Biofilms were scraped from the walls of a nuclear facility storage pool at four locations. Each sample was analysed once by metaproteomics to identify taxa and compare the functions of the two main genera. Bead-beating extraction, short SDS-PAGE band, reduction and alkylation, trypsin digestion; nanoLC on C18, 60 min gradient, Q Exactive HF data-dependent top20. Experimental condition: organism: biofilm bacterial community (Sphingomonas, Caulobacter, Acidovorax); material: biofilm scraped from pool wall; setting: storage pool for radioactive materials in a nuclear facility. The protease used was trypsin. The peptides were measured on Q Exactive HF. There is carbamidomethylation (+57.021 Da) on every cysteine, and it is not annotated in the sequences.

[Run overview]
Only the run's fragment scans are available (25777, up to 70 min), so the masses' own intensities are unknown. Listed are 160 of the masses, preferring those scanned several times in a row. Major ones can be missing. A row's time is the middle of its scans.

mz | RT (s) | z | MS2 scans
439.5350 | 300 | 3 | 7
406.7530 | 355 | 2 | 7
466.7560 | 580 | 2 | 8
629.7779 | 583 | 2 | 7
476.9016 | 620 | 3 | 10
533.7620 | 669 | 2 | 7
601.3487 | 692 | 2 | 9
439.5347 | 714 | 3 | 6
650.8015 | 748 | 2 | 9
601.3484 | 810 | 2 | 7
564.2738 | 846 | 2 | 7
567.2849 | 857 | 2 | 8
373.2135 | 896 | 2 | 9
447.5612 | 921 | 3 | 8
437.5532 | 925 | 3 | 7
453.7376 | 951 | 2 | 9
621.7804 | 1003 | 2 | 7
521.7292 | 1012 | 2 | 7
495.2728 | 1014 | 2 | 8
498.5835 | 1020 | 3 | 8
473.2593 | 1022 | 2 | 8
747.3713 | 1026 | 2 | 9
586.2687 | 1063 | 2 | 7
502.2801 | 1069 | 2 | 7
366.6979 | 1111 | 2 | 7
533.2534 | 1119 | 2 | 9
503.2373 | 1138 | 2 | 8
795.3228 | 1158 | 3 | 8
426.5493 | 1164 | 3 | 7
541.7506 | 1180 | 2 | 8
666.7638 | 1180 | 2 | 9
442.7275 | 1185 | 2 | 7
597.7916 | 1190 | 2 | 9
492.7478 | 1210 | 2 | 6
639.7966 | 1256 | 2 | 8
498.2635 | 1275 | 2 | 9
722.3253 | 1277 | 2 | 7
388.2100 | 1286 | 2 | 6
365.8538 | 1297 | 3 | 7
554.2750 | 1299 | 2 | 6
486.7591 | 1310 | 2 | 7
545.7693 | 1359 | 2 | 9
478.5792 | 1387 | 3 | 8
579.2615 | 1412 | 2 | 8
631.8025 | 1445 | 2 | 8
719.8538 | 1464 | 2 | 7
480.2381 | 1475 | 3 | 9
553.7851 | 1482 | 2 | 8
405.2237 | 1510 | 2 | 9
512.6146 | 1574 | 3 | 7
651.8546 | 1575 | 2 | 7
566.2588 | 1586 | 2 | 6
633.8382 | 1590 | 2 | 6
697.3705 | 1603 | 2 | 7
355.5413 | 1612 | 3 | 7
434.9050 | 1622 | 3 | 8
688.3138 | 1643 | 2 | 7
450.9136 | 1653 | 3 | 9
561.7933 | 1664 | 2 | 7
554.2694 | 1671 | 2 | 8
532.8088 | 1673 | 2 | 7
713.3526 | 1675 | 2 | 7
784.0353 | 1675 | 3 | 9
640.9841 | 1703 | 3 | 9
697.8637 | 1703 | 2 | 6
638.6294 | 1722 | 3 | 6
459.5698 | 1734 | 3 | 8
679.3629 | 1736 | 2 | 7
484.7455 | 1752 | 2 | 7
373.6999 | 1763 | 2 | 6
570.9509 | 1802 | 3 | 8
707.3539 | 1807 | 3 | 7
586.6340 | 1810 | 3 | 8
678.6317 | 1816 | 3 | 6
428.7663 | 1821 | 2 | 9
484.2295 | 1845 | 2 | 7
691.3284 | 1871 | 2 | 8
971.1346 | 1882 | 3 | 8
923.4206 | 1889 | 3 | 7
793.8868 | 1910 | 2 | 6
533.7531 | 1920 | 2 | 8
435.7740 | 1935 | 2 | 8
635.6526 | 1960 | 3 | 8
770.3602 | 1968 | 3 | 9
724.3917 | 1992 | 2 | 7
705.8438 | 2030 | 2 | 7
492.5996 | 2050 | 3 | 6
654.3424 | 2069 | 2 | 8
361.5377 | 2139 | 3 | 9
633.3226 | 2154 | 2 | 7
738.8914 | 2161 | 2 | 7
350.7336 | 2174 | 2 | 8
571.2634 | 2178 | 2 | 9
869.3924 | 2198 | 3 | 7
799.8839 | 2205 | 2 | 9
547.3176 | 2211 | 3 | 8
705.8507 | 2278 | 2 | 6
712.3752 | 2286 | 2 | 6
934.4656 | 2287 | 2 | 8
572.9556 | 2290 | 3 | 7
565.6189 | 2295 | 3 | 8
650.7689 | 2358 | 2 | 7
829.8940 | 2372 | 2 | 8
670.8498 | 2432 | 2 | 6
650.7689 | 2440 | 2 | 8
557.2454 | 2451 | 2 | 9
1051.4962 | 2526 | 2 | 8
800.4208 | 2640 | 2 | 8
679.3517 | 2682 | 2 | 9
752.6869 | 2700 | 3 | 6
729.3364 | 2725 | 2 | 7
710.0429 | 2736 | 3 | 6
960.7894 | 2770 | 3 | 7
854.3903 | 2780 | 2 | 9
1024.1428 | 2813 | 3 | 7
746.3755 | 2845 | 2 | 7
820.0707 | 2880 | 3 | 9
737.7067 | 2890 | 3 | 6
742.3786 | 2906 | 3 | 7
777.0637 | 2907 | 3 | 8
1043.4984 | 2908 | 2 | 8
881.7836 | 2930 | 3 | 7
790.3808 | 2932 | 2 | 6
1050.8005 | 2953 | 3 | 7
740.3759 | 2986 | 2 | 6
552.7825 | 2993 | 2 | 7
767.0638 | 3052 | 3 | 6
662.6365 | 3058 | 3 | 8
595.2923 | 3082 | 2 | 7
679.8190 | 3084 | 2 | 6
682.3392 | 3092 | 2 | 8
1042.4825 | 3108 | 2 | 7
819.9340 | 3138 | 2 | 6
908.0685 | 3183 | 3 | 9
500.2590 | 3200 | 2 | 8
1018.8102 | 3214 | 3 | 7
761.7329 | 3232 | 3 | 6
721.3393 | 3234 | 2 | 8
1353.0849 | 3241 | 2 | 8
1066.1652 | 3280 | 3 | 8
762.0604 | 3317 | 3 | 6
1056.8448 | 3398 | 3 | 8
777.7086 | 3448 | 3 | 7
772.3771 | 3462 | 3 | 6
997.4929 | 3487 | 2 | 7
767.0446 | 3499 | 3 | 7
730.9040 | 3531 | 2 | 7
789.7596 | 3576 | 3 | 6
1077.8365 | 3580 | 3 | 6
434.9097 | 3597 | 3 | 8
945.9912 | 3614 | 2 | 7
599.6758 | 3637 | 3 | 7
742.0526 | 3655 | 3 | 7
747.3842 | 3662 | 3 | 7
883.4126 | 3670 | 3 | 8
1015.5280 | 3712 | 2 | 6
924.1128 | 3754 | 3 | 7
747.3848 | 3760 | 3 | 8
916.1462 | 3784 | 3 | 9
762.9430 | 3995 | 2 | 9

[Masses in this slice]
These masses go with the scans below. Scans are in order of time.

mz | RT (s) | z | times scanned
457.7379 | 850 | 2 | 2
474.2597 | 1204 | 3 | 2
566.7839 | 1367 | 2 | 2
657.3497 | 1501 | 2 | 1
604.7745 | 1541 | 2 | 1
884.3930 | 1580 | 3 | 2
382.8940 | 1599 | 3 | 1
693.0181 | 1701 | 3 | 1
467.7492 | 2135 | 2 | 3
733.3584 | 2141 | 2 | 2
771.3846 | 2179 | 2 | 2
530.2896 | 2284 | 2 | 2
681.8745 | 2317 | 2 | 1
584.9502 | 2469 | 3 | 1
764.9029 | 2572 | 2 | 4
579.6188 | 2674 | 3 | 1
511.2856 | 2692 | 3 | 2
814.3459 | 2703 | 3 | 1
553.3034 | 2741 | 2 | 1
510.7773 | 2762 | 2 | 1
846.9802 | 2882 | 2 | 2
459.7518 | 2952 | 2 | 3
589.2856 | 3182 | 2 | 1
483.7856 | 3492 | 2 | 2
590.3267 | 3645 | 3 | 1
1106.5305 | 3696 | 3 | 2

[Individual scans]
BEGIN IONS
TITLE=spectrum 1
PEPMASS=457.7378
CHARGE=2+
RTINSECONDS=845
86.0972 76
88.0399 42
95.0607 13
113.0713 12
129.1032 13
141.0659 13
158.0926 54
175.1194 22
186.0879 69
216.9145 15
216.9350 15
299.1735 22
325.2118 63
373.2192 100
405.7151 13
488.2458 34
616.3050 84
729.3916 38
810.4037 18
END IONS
Best candidate: NAIQDPTR (0.99)
Peak labels: 373.2192 -> y3+ | 616.3050 -> y5+ | 86.0972 -> L/I immonium | 186.0879 -> b2+ | 158.0926 -> a2+ | 88.0399 -> D immonium | 729.3916 -> y6+ | 488.2458 -> y4+ | 175.1194 -> y1+ | 299.1735 -> b3+

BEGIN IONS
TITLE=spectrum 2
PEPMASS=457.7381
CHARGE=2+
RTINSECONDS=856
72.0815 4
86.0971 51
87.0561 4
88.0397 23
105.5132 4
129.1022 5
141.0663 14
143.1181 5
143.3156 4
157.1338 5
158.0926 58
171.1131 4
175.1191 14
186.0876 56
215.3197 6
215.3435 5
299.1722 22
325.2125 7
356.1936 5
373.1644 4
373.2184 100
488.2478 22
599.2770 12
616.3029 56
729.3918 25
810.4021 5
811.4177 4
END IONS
Same precursor as scan 1 and at about the same time. The peaks in common include scan 1's b2+, b3+, y1+, y3+, y4+, y5+ and y6+.
Best candidate: NAIQDPTR (0.99)
Peak labels: 373.2184 -> y3+ | 158.0926 -> a2+ | 186.0876 -> b2+ | 616.3029 -> y5+ | 86.0971 -> L/I immonium | 729.3918 -> y6+ | 88.0397 -> D immonium | 488.2478 -> y4+ | 299.1722 -> b3+ | 175.1191 -> y1+ | 599.2770 -> y5-NH3+ | 356.1936 -> y3-NH3+ | 87.0561 -> a1+

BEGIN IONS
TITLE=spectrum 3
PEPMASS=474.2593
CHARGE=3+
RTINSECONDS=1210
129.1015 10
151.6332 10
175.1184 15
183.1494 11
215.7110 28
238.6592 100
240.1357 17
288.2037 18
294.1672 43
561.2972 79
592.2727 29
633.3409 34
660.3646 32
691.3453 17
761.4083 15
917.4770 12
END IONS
Best candidate: RHPIEQVGSELR (0.99)
Peak labels: 561.2972 -> y5+ | 294.1672 -> b2+ | 633.3409 -> b5+ | 660.3646 -> y6+ | 288.2037 -> y2+ | 175.1184 -> y1+ | 761.4083 -> b6+ | 917.4770 -> b8+

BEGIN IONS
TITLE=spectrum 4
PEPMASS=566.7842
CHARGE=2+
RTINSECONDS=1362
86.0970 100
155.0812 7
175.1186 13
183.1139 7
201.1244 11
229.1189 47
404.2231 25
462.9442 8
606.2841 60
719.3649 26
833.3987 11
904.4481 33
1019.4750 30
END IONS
Best candidate: IDANLSDTQR (0.99)
Peak labels: 86.0970 -> L/I immonium | 606.2841 -> y5+ | 229.1189 -> b2+ | 904.4481 -> y8+ | 1019.4750 -> y9+ | 719.3649 -> y6+ | 404.2231 -> y3+ | 175.1186 -> y1+ | 201.1244 -> a2+ | 833.3987 -> y7+

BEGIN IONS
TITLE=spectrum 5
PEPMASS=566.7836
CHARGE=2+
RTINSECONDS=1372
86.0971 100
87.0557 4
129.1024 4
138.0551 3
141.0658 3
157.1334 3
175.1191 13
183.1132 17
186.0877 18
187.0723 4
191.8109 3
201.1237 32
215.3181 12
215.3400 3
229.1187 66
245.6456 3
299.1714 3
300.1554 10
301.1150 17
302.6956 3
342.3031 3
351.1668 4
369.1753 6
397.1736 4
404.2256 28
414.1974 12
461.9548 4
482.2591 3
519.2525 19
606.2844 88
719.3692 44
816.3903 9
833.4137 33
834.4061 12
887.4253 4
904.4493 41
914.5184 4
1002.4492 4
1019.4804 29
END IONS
Same precursor as scan 4 and at about the same time. Recurring here: scan 4's b2+, y1+, y3+, y5+, y6+, y7+, y8+ and y9+.
Best candidate: IDANLSDTQR (0.99)
Peak labels: 86.0971 -> L/I immonium | 606.2844 -> y5+ | 229.1187 -> b2+ | 719.3692 -> y6+ | 904.4493 -> y8+ | 833.4137 -> y7+ | 201.1237 -> a2+ | 1019.4804 -> y9+ | 404.2256 -> y3+ | 519.2525 -> y4+ | 186.0877 -> int. AN | 301.1150 -> int. DAN | 175.1191 -> y1+ | 414.1974 -> b4+ | 300.1554 -> b3+ | 816.3903 -> y7-NH3+ | 397.1736 -> b4-NH3+ | 87.0557 -> N immonium | 187.0723 -> int. DA | 1002.4492 -> y9-NH3+ | 887.4253 -> y8-NH3+ | 299.1714 -> int. ANL

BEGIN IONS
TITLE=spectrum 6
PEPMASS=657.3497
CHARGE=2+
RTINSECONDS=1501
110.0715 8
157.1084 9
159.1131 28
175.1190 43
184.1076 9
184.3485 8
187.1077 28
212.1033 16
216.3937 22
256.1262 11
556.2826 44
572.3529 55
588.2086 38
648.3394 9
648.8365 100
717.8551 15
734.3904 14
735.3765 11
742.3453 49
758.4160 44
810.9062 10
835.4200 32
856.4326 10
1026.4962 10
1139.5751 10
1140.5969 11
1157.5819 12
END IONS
Best candidate: RQGVDADINGLR (0.90)
Peak labels: 648.8365 -> precursor-NH3++ | 572.3529 -> y5+ | 742.3453 -> b7+ | 758.4160 -> y7+ | 556.2826 -> b5+ | 175.1190 -> y1+ | 1157.5819 -> y11+ | 1026.4962 -> b10+ | 1139.5751 -> b11+ | 648.3394 -> precursor-H2O++ | 157.1084 -> y1-H2O+

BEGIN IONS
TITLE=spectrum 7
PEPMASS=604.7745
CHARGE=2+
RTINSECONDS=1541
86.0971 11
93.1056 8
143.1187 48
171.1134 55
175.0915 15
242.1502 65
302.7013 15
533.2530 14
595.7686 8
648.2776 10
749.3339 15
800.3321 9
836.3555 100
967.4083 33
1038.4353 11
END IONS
Best candidate: GLAMSTDCTPR (0.99)
Peak labels: 836.3555 -> y7+ | 242.1502 -> b3+ | 171.1134 -> b2+ | 143.1187 -> a2+ | 967.4083 -> y8+ | 749.3339 -> y6+ | 533.2530 -> y4+ | 1038.4353 -> y9+ | 86.0971 -> L/I immonium | 648.2776 -> y5+ | 595.7686 -> precursor-H2O++

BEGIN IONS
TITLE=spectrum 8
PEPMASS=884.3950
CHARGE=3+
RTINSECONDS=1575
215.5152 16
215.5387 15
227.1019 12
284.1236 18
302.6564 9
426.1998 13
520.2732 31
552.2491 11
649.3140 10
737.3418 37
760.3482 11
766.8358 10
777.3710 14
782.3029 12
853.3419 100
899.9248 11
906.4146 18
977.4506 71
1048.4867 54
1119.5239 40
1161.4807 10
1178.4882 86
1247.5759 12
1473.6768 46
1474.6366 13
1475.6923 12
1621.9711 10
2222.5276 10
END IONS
Best candidate: NEATDHNAPPMPEGAAAAEQESGTQK (0.90)
Peak labels: 853.3419 -> b8+ | 1178.4882 -> b11+ | 977.4506 -> y9+ | 1048.4867 -> y10+ | 1473.6768 -> y15+ | 1119.5239 -> y11+ | 737.3418 -> y15++ | 520.2732 -> y5+ | 906.4146 -> y8+ | 284.1236 -> int. PEG | 777.3710 -> y7+ | 426.1998 -> int. PEGAA | 1247.5759 -> y13+ | 782.3029 -> b7+ | 227.1019 -> int. PE | 552.2491 -> int. PPMPE | 760.3482 -> y7-NH3+ | 649.3140 -> y6+

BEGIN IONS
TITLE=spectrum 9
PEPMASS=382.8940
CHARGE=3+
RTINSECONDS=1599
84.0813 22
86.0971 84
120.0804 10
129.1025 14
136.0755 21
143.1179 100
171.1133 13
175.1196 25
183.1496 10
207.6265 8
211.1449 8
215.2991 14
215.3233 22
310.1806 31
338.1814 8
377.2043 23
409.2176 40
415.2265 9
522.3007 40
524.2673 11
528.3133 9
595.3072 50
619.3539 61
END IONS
Best candidate: GKGATIPLAYR (0.99)
Peak labels: 86.0971 -> L/I immonium | 619.3539 -> y5+ | 409.2176 -> y3+ | 522.3007 -> y4+ | 310.1806 -> y5++ | 175.1196 -> y1+ | 84.0813 -> K-NH3 immonium | 136.0755 -> Y immonium | 183.1496 -> int. IP-CO | 528.3133 -> b6+ | 415.2265 -> b5+ | 338.1814 -> y2+ | 211.1449 -> int. IP

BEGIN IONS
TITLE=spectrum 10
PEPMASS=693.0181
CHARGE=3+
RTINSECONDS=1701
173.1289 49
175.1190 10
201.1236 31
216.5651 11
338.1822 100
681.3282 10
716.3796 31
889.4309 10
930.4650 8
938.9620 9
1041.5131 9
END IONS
Best candidate: TVVDKYQTTSHTPEALMR (0.90)
Peak labels: 173.1289 -> a2+ | 201.1236 -> b2+ | 716.3796 -> y6+ | 175.1190 -> y1+ | 889.4309 -> y15++ | 938.9620 -> y16++ | 1041.5131 -> y9+

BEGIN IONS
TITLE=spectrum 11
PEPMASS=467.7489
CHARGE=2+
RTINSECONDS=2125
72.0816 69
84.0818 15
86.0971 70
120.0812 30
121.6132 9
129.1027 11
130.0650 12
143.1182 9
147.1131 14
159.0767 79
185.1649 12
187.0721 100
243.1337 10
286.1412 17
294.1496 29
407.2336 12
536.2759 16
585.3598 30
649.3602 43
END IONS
Best candidate: DAVLELM(+15.99)K (0.99)
Peak labels: 187.0721 -> b2+ | 159.0767 -> a2+ | 86.0971 -> L/I immonium | 72.0816 -> V immonium | 649.3602 -> y5+ | 585.3598 -> y5-CH4SO+ | 294.1496 -> y2+ | 286.1412 -> b3+ | 536.2759 -> y4+ | 84.0818 -> K-NH3 immonium | 147.1131 -> y1+ | 407.2336 -> y3+ | 129.1027 -> y1-H2O+ | 243.1337 -> int. LE

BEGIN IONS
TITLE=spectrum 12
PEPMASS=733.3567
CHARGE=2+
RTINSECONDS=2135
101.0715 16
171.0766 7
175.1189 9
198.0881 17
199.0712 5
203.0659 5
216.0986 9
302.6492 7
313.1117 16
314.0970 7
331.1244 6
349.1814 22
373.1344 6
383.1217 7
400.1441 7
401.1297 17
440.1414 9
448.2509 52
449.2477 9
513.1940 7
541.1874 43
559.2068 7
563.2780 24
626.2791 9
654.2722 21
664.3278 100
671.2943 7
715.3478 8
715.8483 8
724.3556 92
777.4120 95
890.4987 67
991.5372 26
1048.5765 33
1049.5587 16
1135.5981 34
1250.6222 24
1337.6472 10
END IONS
Best candidate: QSDSGTLITDVSSR (0.99)
Peak labels: 664.3278 -> y6+ | 777.4120 -> y7+ | 724.3556 -> precursor-H2O++ | 890.4987 -> y8+ | 448.2509 -> y4+ | 1135.5981 -> y11+ | 1048.5765 -> y10+ | 991.5372 -> y9+ | 1250.6222 -> y12+ | 563.2780 -> y5+ | 349.1814 -> y3+ | 198.0881 -> b2-H2O+ | 401.1297 -> b4-NH3+ | 101.0715 -> a1+ | 313.1117 -> b3-H2O+ | 1337.6472 -> y13+ | 216.0986 -> b2+ | 175.1189 -> y1+ | 559.2068 -> b6-NH3+ | 314.0970 -> b3-NH3+ | 400.1441 -> b4-H2O+ | 671.2943 -> b7-H2O+ | 331.1244 -> b3+ | 199.0712 -> b2-NH3+ | 203.0659 -> int. SD

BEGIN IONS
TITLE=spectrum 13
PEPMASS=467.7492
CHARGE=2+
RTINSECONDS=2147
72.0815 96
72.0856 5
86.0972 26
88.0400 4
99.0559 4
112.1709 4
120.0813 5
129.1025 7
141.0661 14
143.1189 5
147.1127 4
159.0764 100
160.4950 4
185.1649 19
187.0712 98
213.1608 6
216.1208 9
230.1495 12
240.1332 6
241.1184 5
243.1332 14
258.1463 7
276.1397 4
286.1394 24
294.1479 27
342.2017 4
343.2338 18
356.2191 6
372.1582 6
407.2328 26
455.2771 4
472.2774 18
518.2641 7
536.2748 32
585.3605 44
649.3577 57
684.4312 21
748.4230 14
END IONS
Same precursor as scan 11 and at about the same time. The peaks in common include that scan's b2+, b3+, y1+, y2+, y3+, y4+ and y5+.
Best candidate: DAVLELM(+15.99)K (0.99)
Peak labels: 159.0764 -> a2+ | 187.0712 -> b2+ | 72.0815 -> V immonium | 649.3577 -> y5+ | 585.3605 -> y5-CH4SO+ | 536.2748 -> y4+ | 294.1479 -> y2+ | 86.0972 -> L/I immonium | 407.2328 -> y3+ | 286.1394 -> b3+ | 684.4312 -> y6-CH4SO+ | 185.1649 -> int. VL-CO | 343.2338 -> y3-CH4SO+ | 472.2774 -> y4-CH4SO+ | 748.4230 -> y6+ | 243.1332 -> int. LE | 230.1495 -> y2-CH4SO+ | 129.1025 -> y1-H2O+ | 518.2641 -> y4-H2O+ | 258.1463 -> a3+ | 213.1608 -> int. VL | 356.2191 -> int. LEL | 276.1397 -> y2-H2O+ | 342.2017 -> int. VLE | 147.1127 -> y1+ | 88.0400 -> a1+

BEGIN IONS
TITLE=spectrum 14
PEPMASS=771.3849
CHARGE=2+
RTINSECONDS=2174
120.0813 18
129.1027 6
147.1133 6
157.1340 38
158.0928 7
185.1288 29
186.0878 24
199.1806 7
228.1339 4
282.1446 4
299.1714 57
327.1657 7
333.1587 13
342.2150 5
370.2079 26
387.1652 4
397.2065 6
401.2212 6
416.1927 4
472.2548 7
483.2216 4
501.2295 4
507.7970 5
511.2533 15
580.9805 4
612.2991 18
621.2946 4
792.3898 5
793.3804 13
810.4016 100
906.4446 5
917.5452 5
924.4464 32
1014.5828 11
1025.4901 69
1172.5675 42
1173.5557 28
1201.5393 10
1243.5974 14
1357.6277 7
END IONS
Best candidate: ALNAFTNPTTNSYK (0.99)
Peak labels: 810.4016 -> y7+ | 1025.4901 -> y9+ | 299.1714 -> b3+ | 1172.5675 -> y10+ | 157.1340 -> a2+ | 924.4464 -> y8+ | 185.1288 -> b2+ | 370.2079 -> b4+ | 186.0878 -> int. NA | 120.0813 -> F immonium | 612.2991 -> y5+ | 511.2533 -> y4+ | 1243.5974 -> y11+ | 333.1587 -> int. NAF | 793.3804 -> y7-NH3+ | 158.0928 -> int. NA-CO | 1357.6277 -> y12+ | 397.2065 -> y3+ | 147.1133 -> y1+ | 129.1027 -> y1-H2O+ | 792.3898 -> y7-H2O+ | 342.2150 -> a4+ | 282.1446 -> b3-NH3+ | 228.1339 -> int. LN | 501.2295 -> int. PTTNS

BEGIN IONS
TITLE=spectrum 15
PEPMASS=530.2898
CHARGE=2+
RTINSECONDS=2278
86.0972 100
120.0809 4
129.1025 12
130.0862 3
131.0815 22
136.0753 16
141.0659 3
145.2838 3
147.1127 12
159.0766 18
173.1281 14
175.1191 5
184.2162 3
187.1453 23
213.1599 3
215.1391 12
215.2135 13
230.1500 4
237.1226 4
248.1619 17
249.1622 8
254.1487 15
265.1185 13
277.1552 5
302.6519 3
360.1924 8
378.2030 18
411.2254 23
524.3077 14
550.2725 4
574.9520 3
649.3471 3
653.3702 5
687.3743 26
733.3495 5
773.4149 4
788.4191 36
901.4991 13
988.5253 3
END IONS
Best candidate: ASLTYLYTK (0.99)
Peak labels: 86.0972 -> L/I immonium | 788.4191 -> y6+ | 687.3743 -> y5+ | 411.2254 -> y3+ | 187.1453 -> int. LT-CO | 131.0815 -> a2+ | 159.0766 -> b2+ | 378.2030 -> int. LTY | 248.1619 -> y2+ | 136.0753 -> Y immonium | 254.1487 -> b3-H2O+ | 524.3077 -> y4+ | 265.1185 -> int. TY | 901.4991 -> y7+ | 215.1391 -> int. LT | 129.1025 -> y1-H2O+ | 147.1127 -> y1+ | 360.1924 -> int. LTY-H2O | 249.1622 -> int. YL-CO | 277.1552 -> int. YL | 230.1500 -> y2-H2O+ | 237.1226 -> int. TY-CO | 988.5253 -> y8+ | 130.0862 -> y1-NH3+ | 649.3471 -> b6+ | 141.0659 -> b2-H2O+

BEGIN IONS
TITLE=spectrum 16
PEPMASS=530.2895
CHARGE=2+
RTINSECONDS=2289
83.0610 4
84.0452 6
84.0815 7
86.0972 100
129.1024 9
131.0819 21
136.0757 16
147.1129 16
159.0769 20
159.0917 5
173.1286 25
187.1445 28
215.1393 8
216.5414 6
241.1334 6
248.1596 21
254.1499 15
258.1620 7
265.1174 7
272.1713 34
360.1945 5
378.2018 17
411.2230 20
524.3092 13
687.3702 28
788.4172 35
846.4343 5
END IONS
The same precursor as scan 15 and at about the same time. Recurring here: that scan's b2+, y1+, y2+, y3+, y4+, y5+ and y6+.
Best candidate: ASLTYLYTK (0.99)
Peak labels: 86.0972 -> L/I immonium | 788.4172 -> y6+ | 187.1445 -> int. LT-CO | 687.3702 -> y5+ | 131.0819 -> a2+ | 248.1596 -> y2+ | 411.2230 -> y3+ | 159.0769 -> b2+ | 378.2018 -> int. LTY | 147.1129 -> y1+ | 136.0757 -> Y immonium | 254.1499 -> b3-H2O+ | 524.3092 -> y4+ | 129.1024 -> y1-H2O+ | 215.1393 -> int. LT | 265.1174 -> int. TY | 84.0815 -> K-NH3 immonium

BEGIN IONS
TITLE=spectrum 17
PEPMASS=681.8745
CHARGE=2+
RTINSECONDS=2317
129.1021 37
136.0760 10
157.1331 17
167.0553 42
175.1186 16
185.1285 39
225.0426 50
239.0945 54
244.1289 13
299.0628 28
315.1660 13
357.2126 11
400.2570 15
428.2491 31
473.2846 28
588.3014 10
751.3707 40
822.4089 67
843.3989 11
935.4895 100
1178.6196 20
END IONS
Best candidate: IASGVIAYDAVQR (0.99)
Peak labels: 935.4895 -> y8+ | 822.4089 -> y7+ | 751.3707 -> y6+ | 185.1285 -> b2+ | 428.2491 -> b5+ | 473.2846 -> y4+ | 1178.6196 -> y11+ | 157.1331 -> a2+ | 175.1186 -> y1+ | 400.2570 -> a5+ | 315.1660 -> int. ASGV | 244.1289 -> int. SGV | 357.2126 -> int. SGVI | 588.3014 -> y5+ | 136.0760 -> Y immonium

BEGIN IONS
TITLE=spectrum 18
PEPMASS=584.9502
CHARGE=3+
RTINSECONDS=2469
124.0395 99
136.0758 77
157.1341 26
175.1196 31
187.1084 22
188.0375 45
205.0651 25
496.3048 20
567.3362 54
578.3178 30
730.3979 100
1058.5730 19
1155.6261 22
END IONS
Best candidate: GM(+15.99)YETPGGTIYALAHR (0.90)
Peak labels: 730.3979 -> y6+ | 136.0758 -> Y immonium | 567.3362 -> y5+ | 175.1196 -> y1+ | 578.3178 -> y11++ | 205.0651 -> b2+ | 1155.6261 -> y11+ | 496.3048 -> y4+ | 1058.5730 -> y10+

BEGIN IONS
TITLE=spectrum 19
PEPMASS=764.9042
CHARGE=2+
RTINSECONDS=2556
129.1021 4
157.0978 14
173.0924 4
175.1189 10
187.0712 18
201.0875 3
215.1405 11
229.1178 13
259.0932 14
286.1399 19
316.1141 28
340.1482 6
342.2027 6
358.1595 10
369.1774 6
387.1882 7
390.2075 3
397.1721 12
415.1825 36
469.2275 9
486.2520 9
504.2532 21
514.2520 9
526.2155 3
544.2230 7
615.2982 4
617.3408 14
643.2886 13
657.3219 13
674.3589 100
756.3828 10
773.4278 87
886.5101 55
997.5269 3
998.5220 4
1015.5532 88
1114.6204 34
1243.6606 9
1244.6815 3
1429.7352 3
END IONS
Best candidate: VGEEVEIVGINNTR (0.99)
Peak labels: 674.3589 -> y6+ | 1015.5532 -> y9+ | 773.4278 -> y7+ | 886.5101 -> y8+ | 415.1825 -> b4+ | 1114.6204 -> y10+ | 316.1141 -> int. GEE | 504.2532 -> y4+ | 286.1399 -> b3+ | 187.0712 -> int. GE | 157.0978 -> b2+ | 617.3408 -> y5+ | 259.0932 -> int. EE | 229.1178 -> int. EV | 643.2886 -> b6+ | 397.1721 -> b4-H2O+ | 175.1189 -> y1+ | 756.3828 -> b7+ | 358.1595 -> int. EEV | 1243.6606 -> y11+ | 514.2520 -> b5+ | 387.1882 -> a4+ | 342.2027 -> int. VEI | 340.1482 -> int. EEV-H2O | 998.5220 -> y9-NH3+ | 129.1021 -> a2+ | 615.2982 -> a6+ | 1429.7352 -> y13+ | 390.2075 -> y3+

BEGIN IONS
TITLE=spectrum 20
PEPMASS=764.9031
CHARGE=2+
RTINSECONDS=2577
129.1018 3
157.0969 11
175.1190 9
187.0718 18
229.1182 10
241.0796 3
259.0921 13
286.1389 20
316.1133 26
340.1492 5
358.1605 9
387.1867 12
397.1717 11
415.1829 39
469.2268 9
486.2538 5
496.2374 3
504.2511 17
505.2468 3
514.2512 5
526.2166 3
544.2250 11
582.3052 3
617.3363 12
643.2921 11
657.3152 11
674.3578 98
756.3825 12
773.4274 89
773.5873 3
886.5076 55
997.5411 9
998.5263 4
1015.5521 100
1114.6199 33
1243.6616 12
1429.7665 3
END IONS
The same precursor as scan 19 and at about the same time. The peaks in common include scan 19's y4+, y5+, y6+, y7+, y8+, y9+, y10+ and y11+.
Best candidate: VGEEVEIVGINNTR (0.99)
Peak labels: 1015.5521 -> y9+ | 674.3578 -> y6+ | 773.4274 -> y7+ | 886.5076 -> y8+ | 415.1829 -> b4+ | 1114.6199 -> y10+ | 316.1133 -> int. GEE | 286.1389 -> b3+ | 187.0718 -> int. GE | 504.2511 -> y4+ | 259.0921 -> int. EE | 756.3825 -> b7+ | 1243.6616 -> y11+ | 617.3363 -> y5+ | 387.1867 -> a4+ | 397.1717 -> b4-H2O+ | 157.0969 -> b2+ | 643.2921 -> b6+ | 229.1182 -> int. EV | 358.1605 -> int. EEV | 175.1190 -> y1+ | 997.5411 -> y9-H2O+ | 486.2538 -> a5+ | 514.2512 -> b5+ | 340.1492 -> int. EEV-H2O | 998.5263 -> y9-NH3+ | 129.1018 -> a2+ | 496.2374 -> b5-H2O+ | 241.0796 -> int. EE-H2O

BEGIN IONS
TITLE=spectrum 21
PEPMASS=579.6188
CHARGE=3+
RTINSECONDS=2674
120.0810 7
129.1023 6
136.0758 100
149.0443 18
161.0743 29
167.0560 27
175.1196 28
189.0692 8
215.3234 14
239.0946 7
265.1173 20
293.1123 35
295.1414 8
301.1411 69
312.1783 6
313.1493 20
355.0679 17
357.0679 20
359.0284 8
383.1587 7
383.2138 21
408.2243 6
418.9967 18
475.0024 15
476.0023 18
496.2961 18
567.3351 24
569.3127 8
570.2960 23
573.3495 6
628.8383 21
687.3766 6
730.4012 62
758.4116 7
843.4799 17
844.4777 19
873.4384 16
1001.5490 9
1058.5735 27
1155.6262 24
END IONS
Against scan 18, the neutral mass is about 15.99 Da lighter. The peaks in common include scan 18's y1+, y4+, y5+, y6+, y10+ and y11+. Moved by the same mass: scan 18's b2+ to 189.0692.
Best candidate: GMYETPGGTIYALAHR (0.99)
Peak labels: 136.0758 -> Y immonium | 730.4012 -> y6+ | 293.1123 -> int. YE | 161.0743 -> a2+ | 175.1196 -> y1+ | 1058.5735 -> y10+ | 1155.6262 -> y11+ | 567.3351 -> y5+ | 383.2138 -> y3+ | 628.8383 -> y12++ | 313.1493 -> int. TPGG | 265.1173 -> int. YE-CO | 844.4777 -> y7+ iso1 | 496.2961 -> y4+ | 843.4799 -> y7+ | 1001.5490 -> y9+ | 569.3127 -> y11-H2O++ | 189.0692 -> b2+ | 312.1783 -> y2+

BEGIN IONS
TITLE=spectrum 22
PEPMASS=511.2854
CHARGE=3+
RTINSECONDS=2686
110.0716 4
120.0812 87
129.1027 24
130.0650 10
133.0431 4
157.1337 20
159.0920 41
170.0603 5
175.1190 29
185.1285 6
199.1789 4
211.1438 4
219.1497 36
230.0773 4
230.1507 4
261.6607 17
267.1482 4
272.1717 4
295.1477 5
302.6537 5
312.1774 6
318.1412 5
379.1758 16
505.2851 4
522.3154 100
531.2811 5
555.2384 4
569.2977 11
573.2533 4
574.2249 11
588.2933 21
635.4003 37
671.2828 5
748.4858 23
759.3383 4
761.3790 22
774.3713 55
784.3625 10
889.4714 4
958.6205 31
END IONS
Best candidate: IADNCPLILPIHR (0.99)
Peak labels: 522.3154 -> y4+ | 635.4003 -> y5+ | 958.6205 -> y8+ | 175.1190 -> y1+ | 748.4858 -> y6+ | 157.1337 -> a2+ | 261.6607 -> y4++ | 574.2249 -> b5+ | 784.3625 -> b7+ | 312.1774 -> y2+ | 185.1285 -> b2+ | 671.2828 -> b6+ | 295.1477 -> y2-NH3+ | 211.1438 -> int. PL | 230.0773 -> int. DN | 133.0431 -> C(cam) immonium | 110.0716 -> H immonium | 505.2851 -> precursor-H2O+++

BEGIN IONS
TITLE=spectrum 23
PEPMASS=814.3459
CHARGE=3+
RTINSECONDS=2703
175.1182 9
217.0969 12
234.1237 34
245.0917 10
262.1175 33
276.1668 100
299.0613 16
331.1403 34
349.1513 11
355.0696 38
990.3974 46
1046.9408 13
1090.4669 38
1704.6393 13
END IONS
Best candidate: NFSIGMEYMYHQYRDDDTR (0.90)
Peak labels: 276.1668 -> y2+ | 990.3974 -> y15++ | 1090.4669 -> y17++ | 234.1237 -> a2+ | 331.1403 -> b3-H2O+ | 262.1175 -> b2+ | 1046.9408 -> y16++ | 349.1513 -> b3+ | 245.0917 -> b2-NH3+ | 175.1182 -> y1+

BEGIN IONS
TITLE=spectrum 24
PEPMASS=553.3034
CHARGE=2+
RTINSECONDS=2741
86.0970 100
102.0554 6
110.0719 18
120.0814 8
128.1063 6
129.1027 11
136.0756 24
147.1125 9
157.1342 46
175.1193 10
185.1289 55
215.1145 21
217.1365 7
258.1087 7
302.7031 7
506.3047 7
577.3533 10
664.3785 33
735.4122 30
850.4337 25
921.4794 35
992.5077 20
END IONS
Best candidate: LAADASALFAR (0.99)
Peak labels: 86.0970 -> L/I immonium | 185.1289 -> b2+ | 157.1342 -> a2+ | 921.4794 -> y9+ | 664.3785 -> y6+ | 735.4122 -> y7+ | 850.4337 -> y8+ | 992.5077 -> y10+ | 175.1193 -> y1+ | 577.3533 -> y5+ | 120.0814 -> F immonium | 258.1087 -> int. AAD | 506.3047 -> y4+

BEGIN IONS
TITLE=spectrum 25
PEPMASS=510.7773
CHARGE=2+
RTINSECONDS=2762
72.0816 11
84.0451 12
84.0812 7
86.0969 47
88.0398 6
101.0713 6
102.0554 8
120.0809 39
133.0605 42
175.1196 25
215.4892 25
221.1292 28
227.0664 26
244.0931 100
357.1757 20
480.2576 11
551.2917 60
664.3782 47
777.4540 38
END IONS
Best candidate: DQLIASFAR (0.99)
Peak labels: 244.0931 -> b2+ | 551.2917 -> y5+ | 86.0969 -> L/I immonium | 664.3782 -> y6+ | 120.0809 -> F immonium | 777.4540 -> y7+ | 227.0664 -> b2-NH3+ | 175.1196 -> y1+ | 357.1757 -> b3+ | 84.0451 -> Q-NH3 immonium | 480.2576 -> y4+ | 88.0398 -> a1+ | 101.0713 -> Q immonium

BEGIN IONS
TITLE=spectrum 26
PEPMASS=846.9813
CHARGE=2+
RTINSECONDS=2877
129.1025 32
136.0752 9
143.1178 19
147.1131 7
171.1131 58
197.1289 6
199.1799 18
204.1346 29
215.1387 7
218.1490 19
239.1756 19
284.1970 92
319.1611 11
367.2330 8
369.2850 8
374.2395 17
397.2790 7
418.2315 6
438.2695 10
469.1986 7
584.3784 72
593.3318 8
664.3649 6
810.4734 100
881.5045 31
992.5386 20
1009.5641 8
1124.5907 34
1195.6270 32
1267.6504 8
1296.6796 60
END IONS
Best candidate: AVLITADQAPEPLGVAK (0.99)
Peak labels: 810.4734 -> y8+ | 284.1970 -> b3+ | 584.3784 -> y6+ | 1296.6796 -> y13+ | 171.1131 -> b2+ | 1124.5907 -> y11+ | 129.1025 -> y1-H2O+ | 1195.6270 -> y12+ | 881.5045 -> y9+ | 992.5386 -> y10-NH3+ | 143.1178 -> a2+ | 218.1490 -> y2+ | 374.2395 -> y4+ | 438.2695 -> int. PLGVA | 1009.5641 -> y10+ | 369.2850 -> a4+ | 367.2330 -> int. PLGV | 593.3318 -> int. PEPLGV | 397.2790 -> b4+ | 215.1387 -> int. IT | 147.1131 -> y1+ | 197.1289 -> int. IT-H2O

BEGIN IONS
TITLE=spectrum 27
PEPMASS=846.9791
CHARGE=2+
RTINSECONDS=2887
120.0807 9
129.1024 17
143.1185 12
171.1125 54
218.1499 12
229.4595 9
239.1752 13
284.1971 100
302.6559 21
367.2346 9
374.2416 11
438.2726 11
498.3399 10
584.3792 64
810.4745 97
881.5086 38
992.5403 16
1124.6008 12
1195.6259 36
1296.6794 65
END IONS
Same precursor as scan 26 and at about the same time. Recurring here: scan 26's y2+, y4+, y6+, y8+, y9+, y11+, y12+ and y13+.
Best candidate: AVLITADQAPEPLGVAK (0.99)
Peak labels: 284.1971 -> b3+ | 810.4745 -> y8+ | 1296.6794 -> y13+ | 584.3792 -> y6+ | 171.1125 -> b2+ | 881.5086 -> y9+ | 1195.6259 -> y12+ | 129.1024 -> y1-H2O+ | 992.5403 -> y10-NH3+ | 1124.6008 -> y11+ | 218.1499 -> y2+ | 143.1185 -> a2+ | 374.2416 -> y4+ | 438.2726 -> int. PLGVA | 367.2346 -> int. PLGV

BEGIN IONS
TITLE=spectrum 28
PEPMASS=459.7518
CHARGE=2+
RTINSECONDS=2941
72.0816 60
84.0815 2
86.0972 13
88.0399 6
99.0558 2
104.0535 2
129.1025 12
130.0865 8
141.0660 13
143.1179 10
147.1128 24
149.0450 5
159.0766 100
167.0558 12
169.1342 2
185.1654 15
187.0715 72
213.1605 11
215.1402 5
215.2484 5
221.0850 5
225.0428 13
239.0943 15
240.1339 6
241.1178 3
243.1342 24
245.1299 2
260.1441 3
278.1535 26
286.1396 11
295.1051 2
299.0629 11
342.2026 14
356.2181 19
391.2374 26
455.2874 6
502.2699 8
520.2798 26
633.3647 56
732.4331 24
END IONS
Against scan 11, this peptide measures about 15.99 Da lighter. Recurring here: scan 11's b2+, b3+ and y1+. Moved by the same mass: scan 11's y2+ to 278.1535, y3+ to 391.2374, y4+ to 520.2798, y5+ to 633.3647.
Best candidate: DAVLELMK (0.99)
Peak labels: 159.0766 -> a2+ | 187.0715 -> b2+ | 72.0816 -> V immonium | 633.3647 -> y5+ | 278.1535 -> y2+ | 391.2374 -> y3+ | 520.2798 -> y4+ | 732.4331 -> y6+ | 243.1342 -> int. LE | 147.1128 -> y1+ | 356.2181 -> int. LEL | 185.1654 -> int. VL-CO | 342.2026 -> int. VLE | 86.0972 -> L/I immonium | 129.1025 -> y1-H2O+ | 213.1605 -> int. VL | 286.1396 -> b3+ | 502.2699 -> y4-H2O+ | 130.0865 -> y1-NH3+ | 455.2874 -> int. VLEL | 88.0399 -> a1+ | 215.1402 -> int. LE-CO | 260.1441 -> y2-H2O+ | 104.0535 -> M immonium | 84.0815 -> K-NH3 immonium | 245.1299 -> int. LM

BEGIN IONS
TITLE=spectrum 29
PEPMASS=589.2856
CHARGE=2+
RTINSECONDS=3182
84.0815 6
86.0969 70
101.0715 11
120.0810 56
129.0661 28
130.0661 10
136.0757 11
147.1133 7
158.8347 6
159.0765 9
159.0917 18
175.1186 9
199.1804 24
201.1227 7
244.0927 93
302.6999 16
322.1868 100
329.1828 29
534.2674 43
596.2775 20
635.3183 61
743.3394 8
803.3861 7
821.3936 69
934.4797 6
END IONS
Best candidate: GADLWTPDFR (0.99)
Peak labels: 322.1868 -> y2+ | 244.0927 -> b3+ | 86.0969 -> L/I immonium | 821.3936 -> y6+ | 635.3183 -> y5+ | 120.0810 -> F immonium | 534.2674 -> y4+ | 129.0661 -> b2+ | 159.0917 -> W immonium | 101.0715 -> a2+ | 175.1186 -> y1+ | 803.3861 -> y6-H2O+ | 934.4797 -> y7+

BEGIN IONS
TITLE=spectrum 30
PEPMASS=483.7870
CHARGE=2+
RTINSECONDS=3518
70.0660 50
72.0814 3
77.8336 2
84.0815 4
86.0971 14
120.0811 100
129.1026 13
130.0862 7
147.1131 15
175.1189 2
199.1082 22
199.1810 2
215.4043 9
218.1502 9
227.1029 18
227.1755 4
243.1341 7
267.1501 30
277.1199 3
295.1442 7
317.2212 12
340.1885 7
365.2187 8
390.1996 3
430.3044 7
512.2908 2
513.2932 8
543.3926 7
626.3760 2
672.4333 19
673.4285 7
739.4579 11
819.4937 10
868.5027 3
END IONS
Best candidate: FFELLGLK (0.99)
Peak labels: 120.0811 -> F immonium | 267.1501 -> a2+ | 672.4333 -> y6+ | 147.1131 -> y1+ | 86.0971 -> L/I immonium | 129.1026 -> y1-H2O+ | 317.2212 -> y3+ | 819.4937 -> y7+ | 430.3044 -> y4+ | 243.1341 -> int. EL | 295.1442 -> b2+ | 130.0862 -> y1-NH3+ | 543.3926 -> y5+ | 227.1755 -> int. LL | 84.0815 -> K-NH3 immonium | 277.1199 -> int. FE | 199.1810 -> int. LL-CO

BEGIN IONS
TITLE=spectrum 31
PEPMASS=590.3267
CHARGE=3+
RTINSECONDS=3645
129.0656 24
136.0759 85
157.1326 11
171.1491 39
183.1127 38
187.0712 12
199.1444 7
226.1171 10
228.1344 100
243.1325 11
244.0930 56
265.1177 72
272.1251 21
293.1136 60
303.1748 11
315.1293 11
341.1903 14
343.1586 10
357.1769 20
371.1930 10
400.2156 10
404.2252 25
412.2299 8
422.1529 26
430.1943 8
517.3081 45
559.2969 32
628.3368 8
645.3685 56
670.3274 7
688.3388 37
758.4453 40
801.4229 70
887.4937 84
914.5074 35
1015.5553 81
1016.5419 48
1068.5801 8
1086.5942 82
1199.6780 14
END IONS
Best candidate: GAVVGDALATLLEFAGHK (0.99)
Peak labels: 228.1344 -> b3+ | 1086.5942 -> y10+ | 1015.5553 -> y9+ | 801.4229 -> y7+ | 244.0930 -> int. GDA | 688.3388 -> y6+ | 914.5074 -> y8+ | 559.2969 -> y5+ | 129.0656 -> b2+ | 272.1251 -> int. VGD | 357.1769 -> int. GDAL | 1199.6780 -> y11+ | 341.1903 -> y3+ | 371.1930 -> int. VVGD | 343.1586 -> int. VGDA | 412.2299 -> y4+ | 1068.5801 -> y10-H2O+ | 670.3274 -> y6-H2O+
Likely also present: YEELQITAGR, 2+, precursor 590.30. Ions: 293.1136 -> b2+ | 303.1748 -> y3+ | 404.2252 -> y4+ | 422.1529 -> b3+ | 517.3081 -> y5+ | 645.3685 -> y6+ | 758.4453 -> y7+ | 887.4937 -> y8+ | 1016.5419 -> y9+

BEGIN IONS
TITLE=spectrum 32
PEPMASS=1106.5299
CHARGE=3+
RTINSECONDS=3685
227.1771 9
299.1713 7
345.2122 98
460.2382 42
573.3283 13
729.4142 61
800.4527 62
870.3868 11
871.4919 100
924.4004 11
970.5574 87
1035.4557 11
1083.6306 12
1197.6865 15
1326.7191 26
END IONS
Best candidate: LLDQDDTSFGFNASTDTYENLVAAGVIDPTK (0.90)
Peak labels: 871.4919 -> y9+ | 345.2122 -> y3+ | 970.5574 -> y10+ | 800.4527 -> y8+ | 729.4142 -> y7+ | 460.2382 -> y4+ | 1326.7191 -> y13+ | 1197.6865 -> y12+ | 573.3283 -> y5+ | 1083.6306 -> y11+ | 1035.4557 -> b9+ | 870.3868 -> b8-H2O+ | 227.1771 -> b2+ | 299.1713 -> int. VAAG

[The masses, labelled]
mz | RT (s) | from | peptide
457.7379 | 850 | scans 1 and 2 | NAIQDPTR
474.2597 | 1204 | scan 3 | RHPIEQVGSELR
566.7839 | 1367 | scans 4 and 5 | IDANLSDTQR
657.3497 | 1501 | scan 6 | RQGVDADINGLR
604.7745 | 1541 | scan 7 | GLAMSTDCTPR
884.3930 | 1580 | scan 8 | NEATDHNAPPMPEGAAAAEQESGTQK
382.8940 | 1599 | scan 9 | GKGATIPLAYR
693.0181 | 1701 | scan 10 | TVVDKYQTTSHTPEALMR
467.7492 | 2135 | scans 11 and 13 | DAVLELM(+15.99)K
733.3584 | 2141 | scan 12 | QSDSGTLITDVSSR
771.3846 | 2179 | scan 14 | ALNAFTNPTTNSYK
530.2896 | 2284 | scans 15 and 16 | ASLTYLYTK
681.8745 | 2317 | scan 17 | IASGVIAYDAVQR
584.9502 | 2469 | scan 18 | GM(+15.99)YETPGGTIYALAHR
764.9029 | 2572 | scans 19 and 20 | VGEEVEIVGINNTR
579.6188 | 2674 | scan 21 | GMYETPGGTIYALAHR
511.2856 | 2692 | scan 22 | IADNCPLILPIHR
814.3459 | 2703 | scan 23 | NFSIGMEYMYHQYRDDDTR
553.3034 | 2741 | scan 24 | LAADASALFAR
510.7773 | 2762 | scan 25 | DQLIASFAR
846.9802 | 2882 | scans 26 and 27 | AVLITADQAPEPLGVAK
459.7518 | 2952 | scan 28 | DAVLELMK
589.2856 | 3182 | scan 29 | GADLWTPDFR
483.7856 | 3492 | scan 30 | FFELLGLK
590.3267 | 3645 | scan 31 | GAVVGDALATLLEFAGHK
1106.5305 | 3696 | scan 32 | LLDQDDTSFGFNASTDTYENLVAAGVIDPTK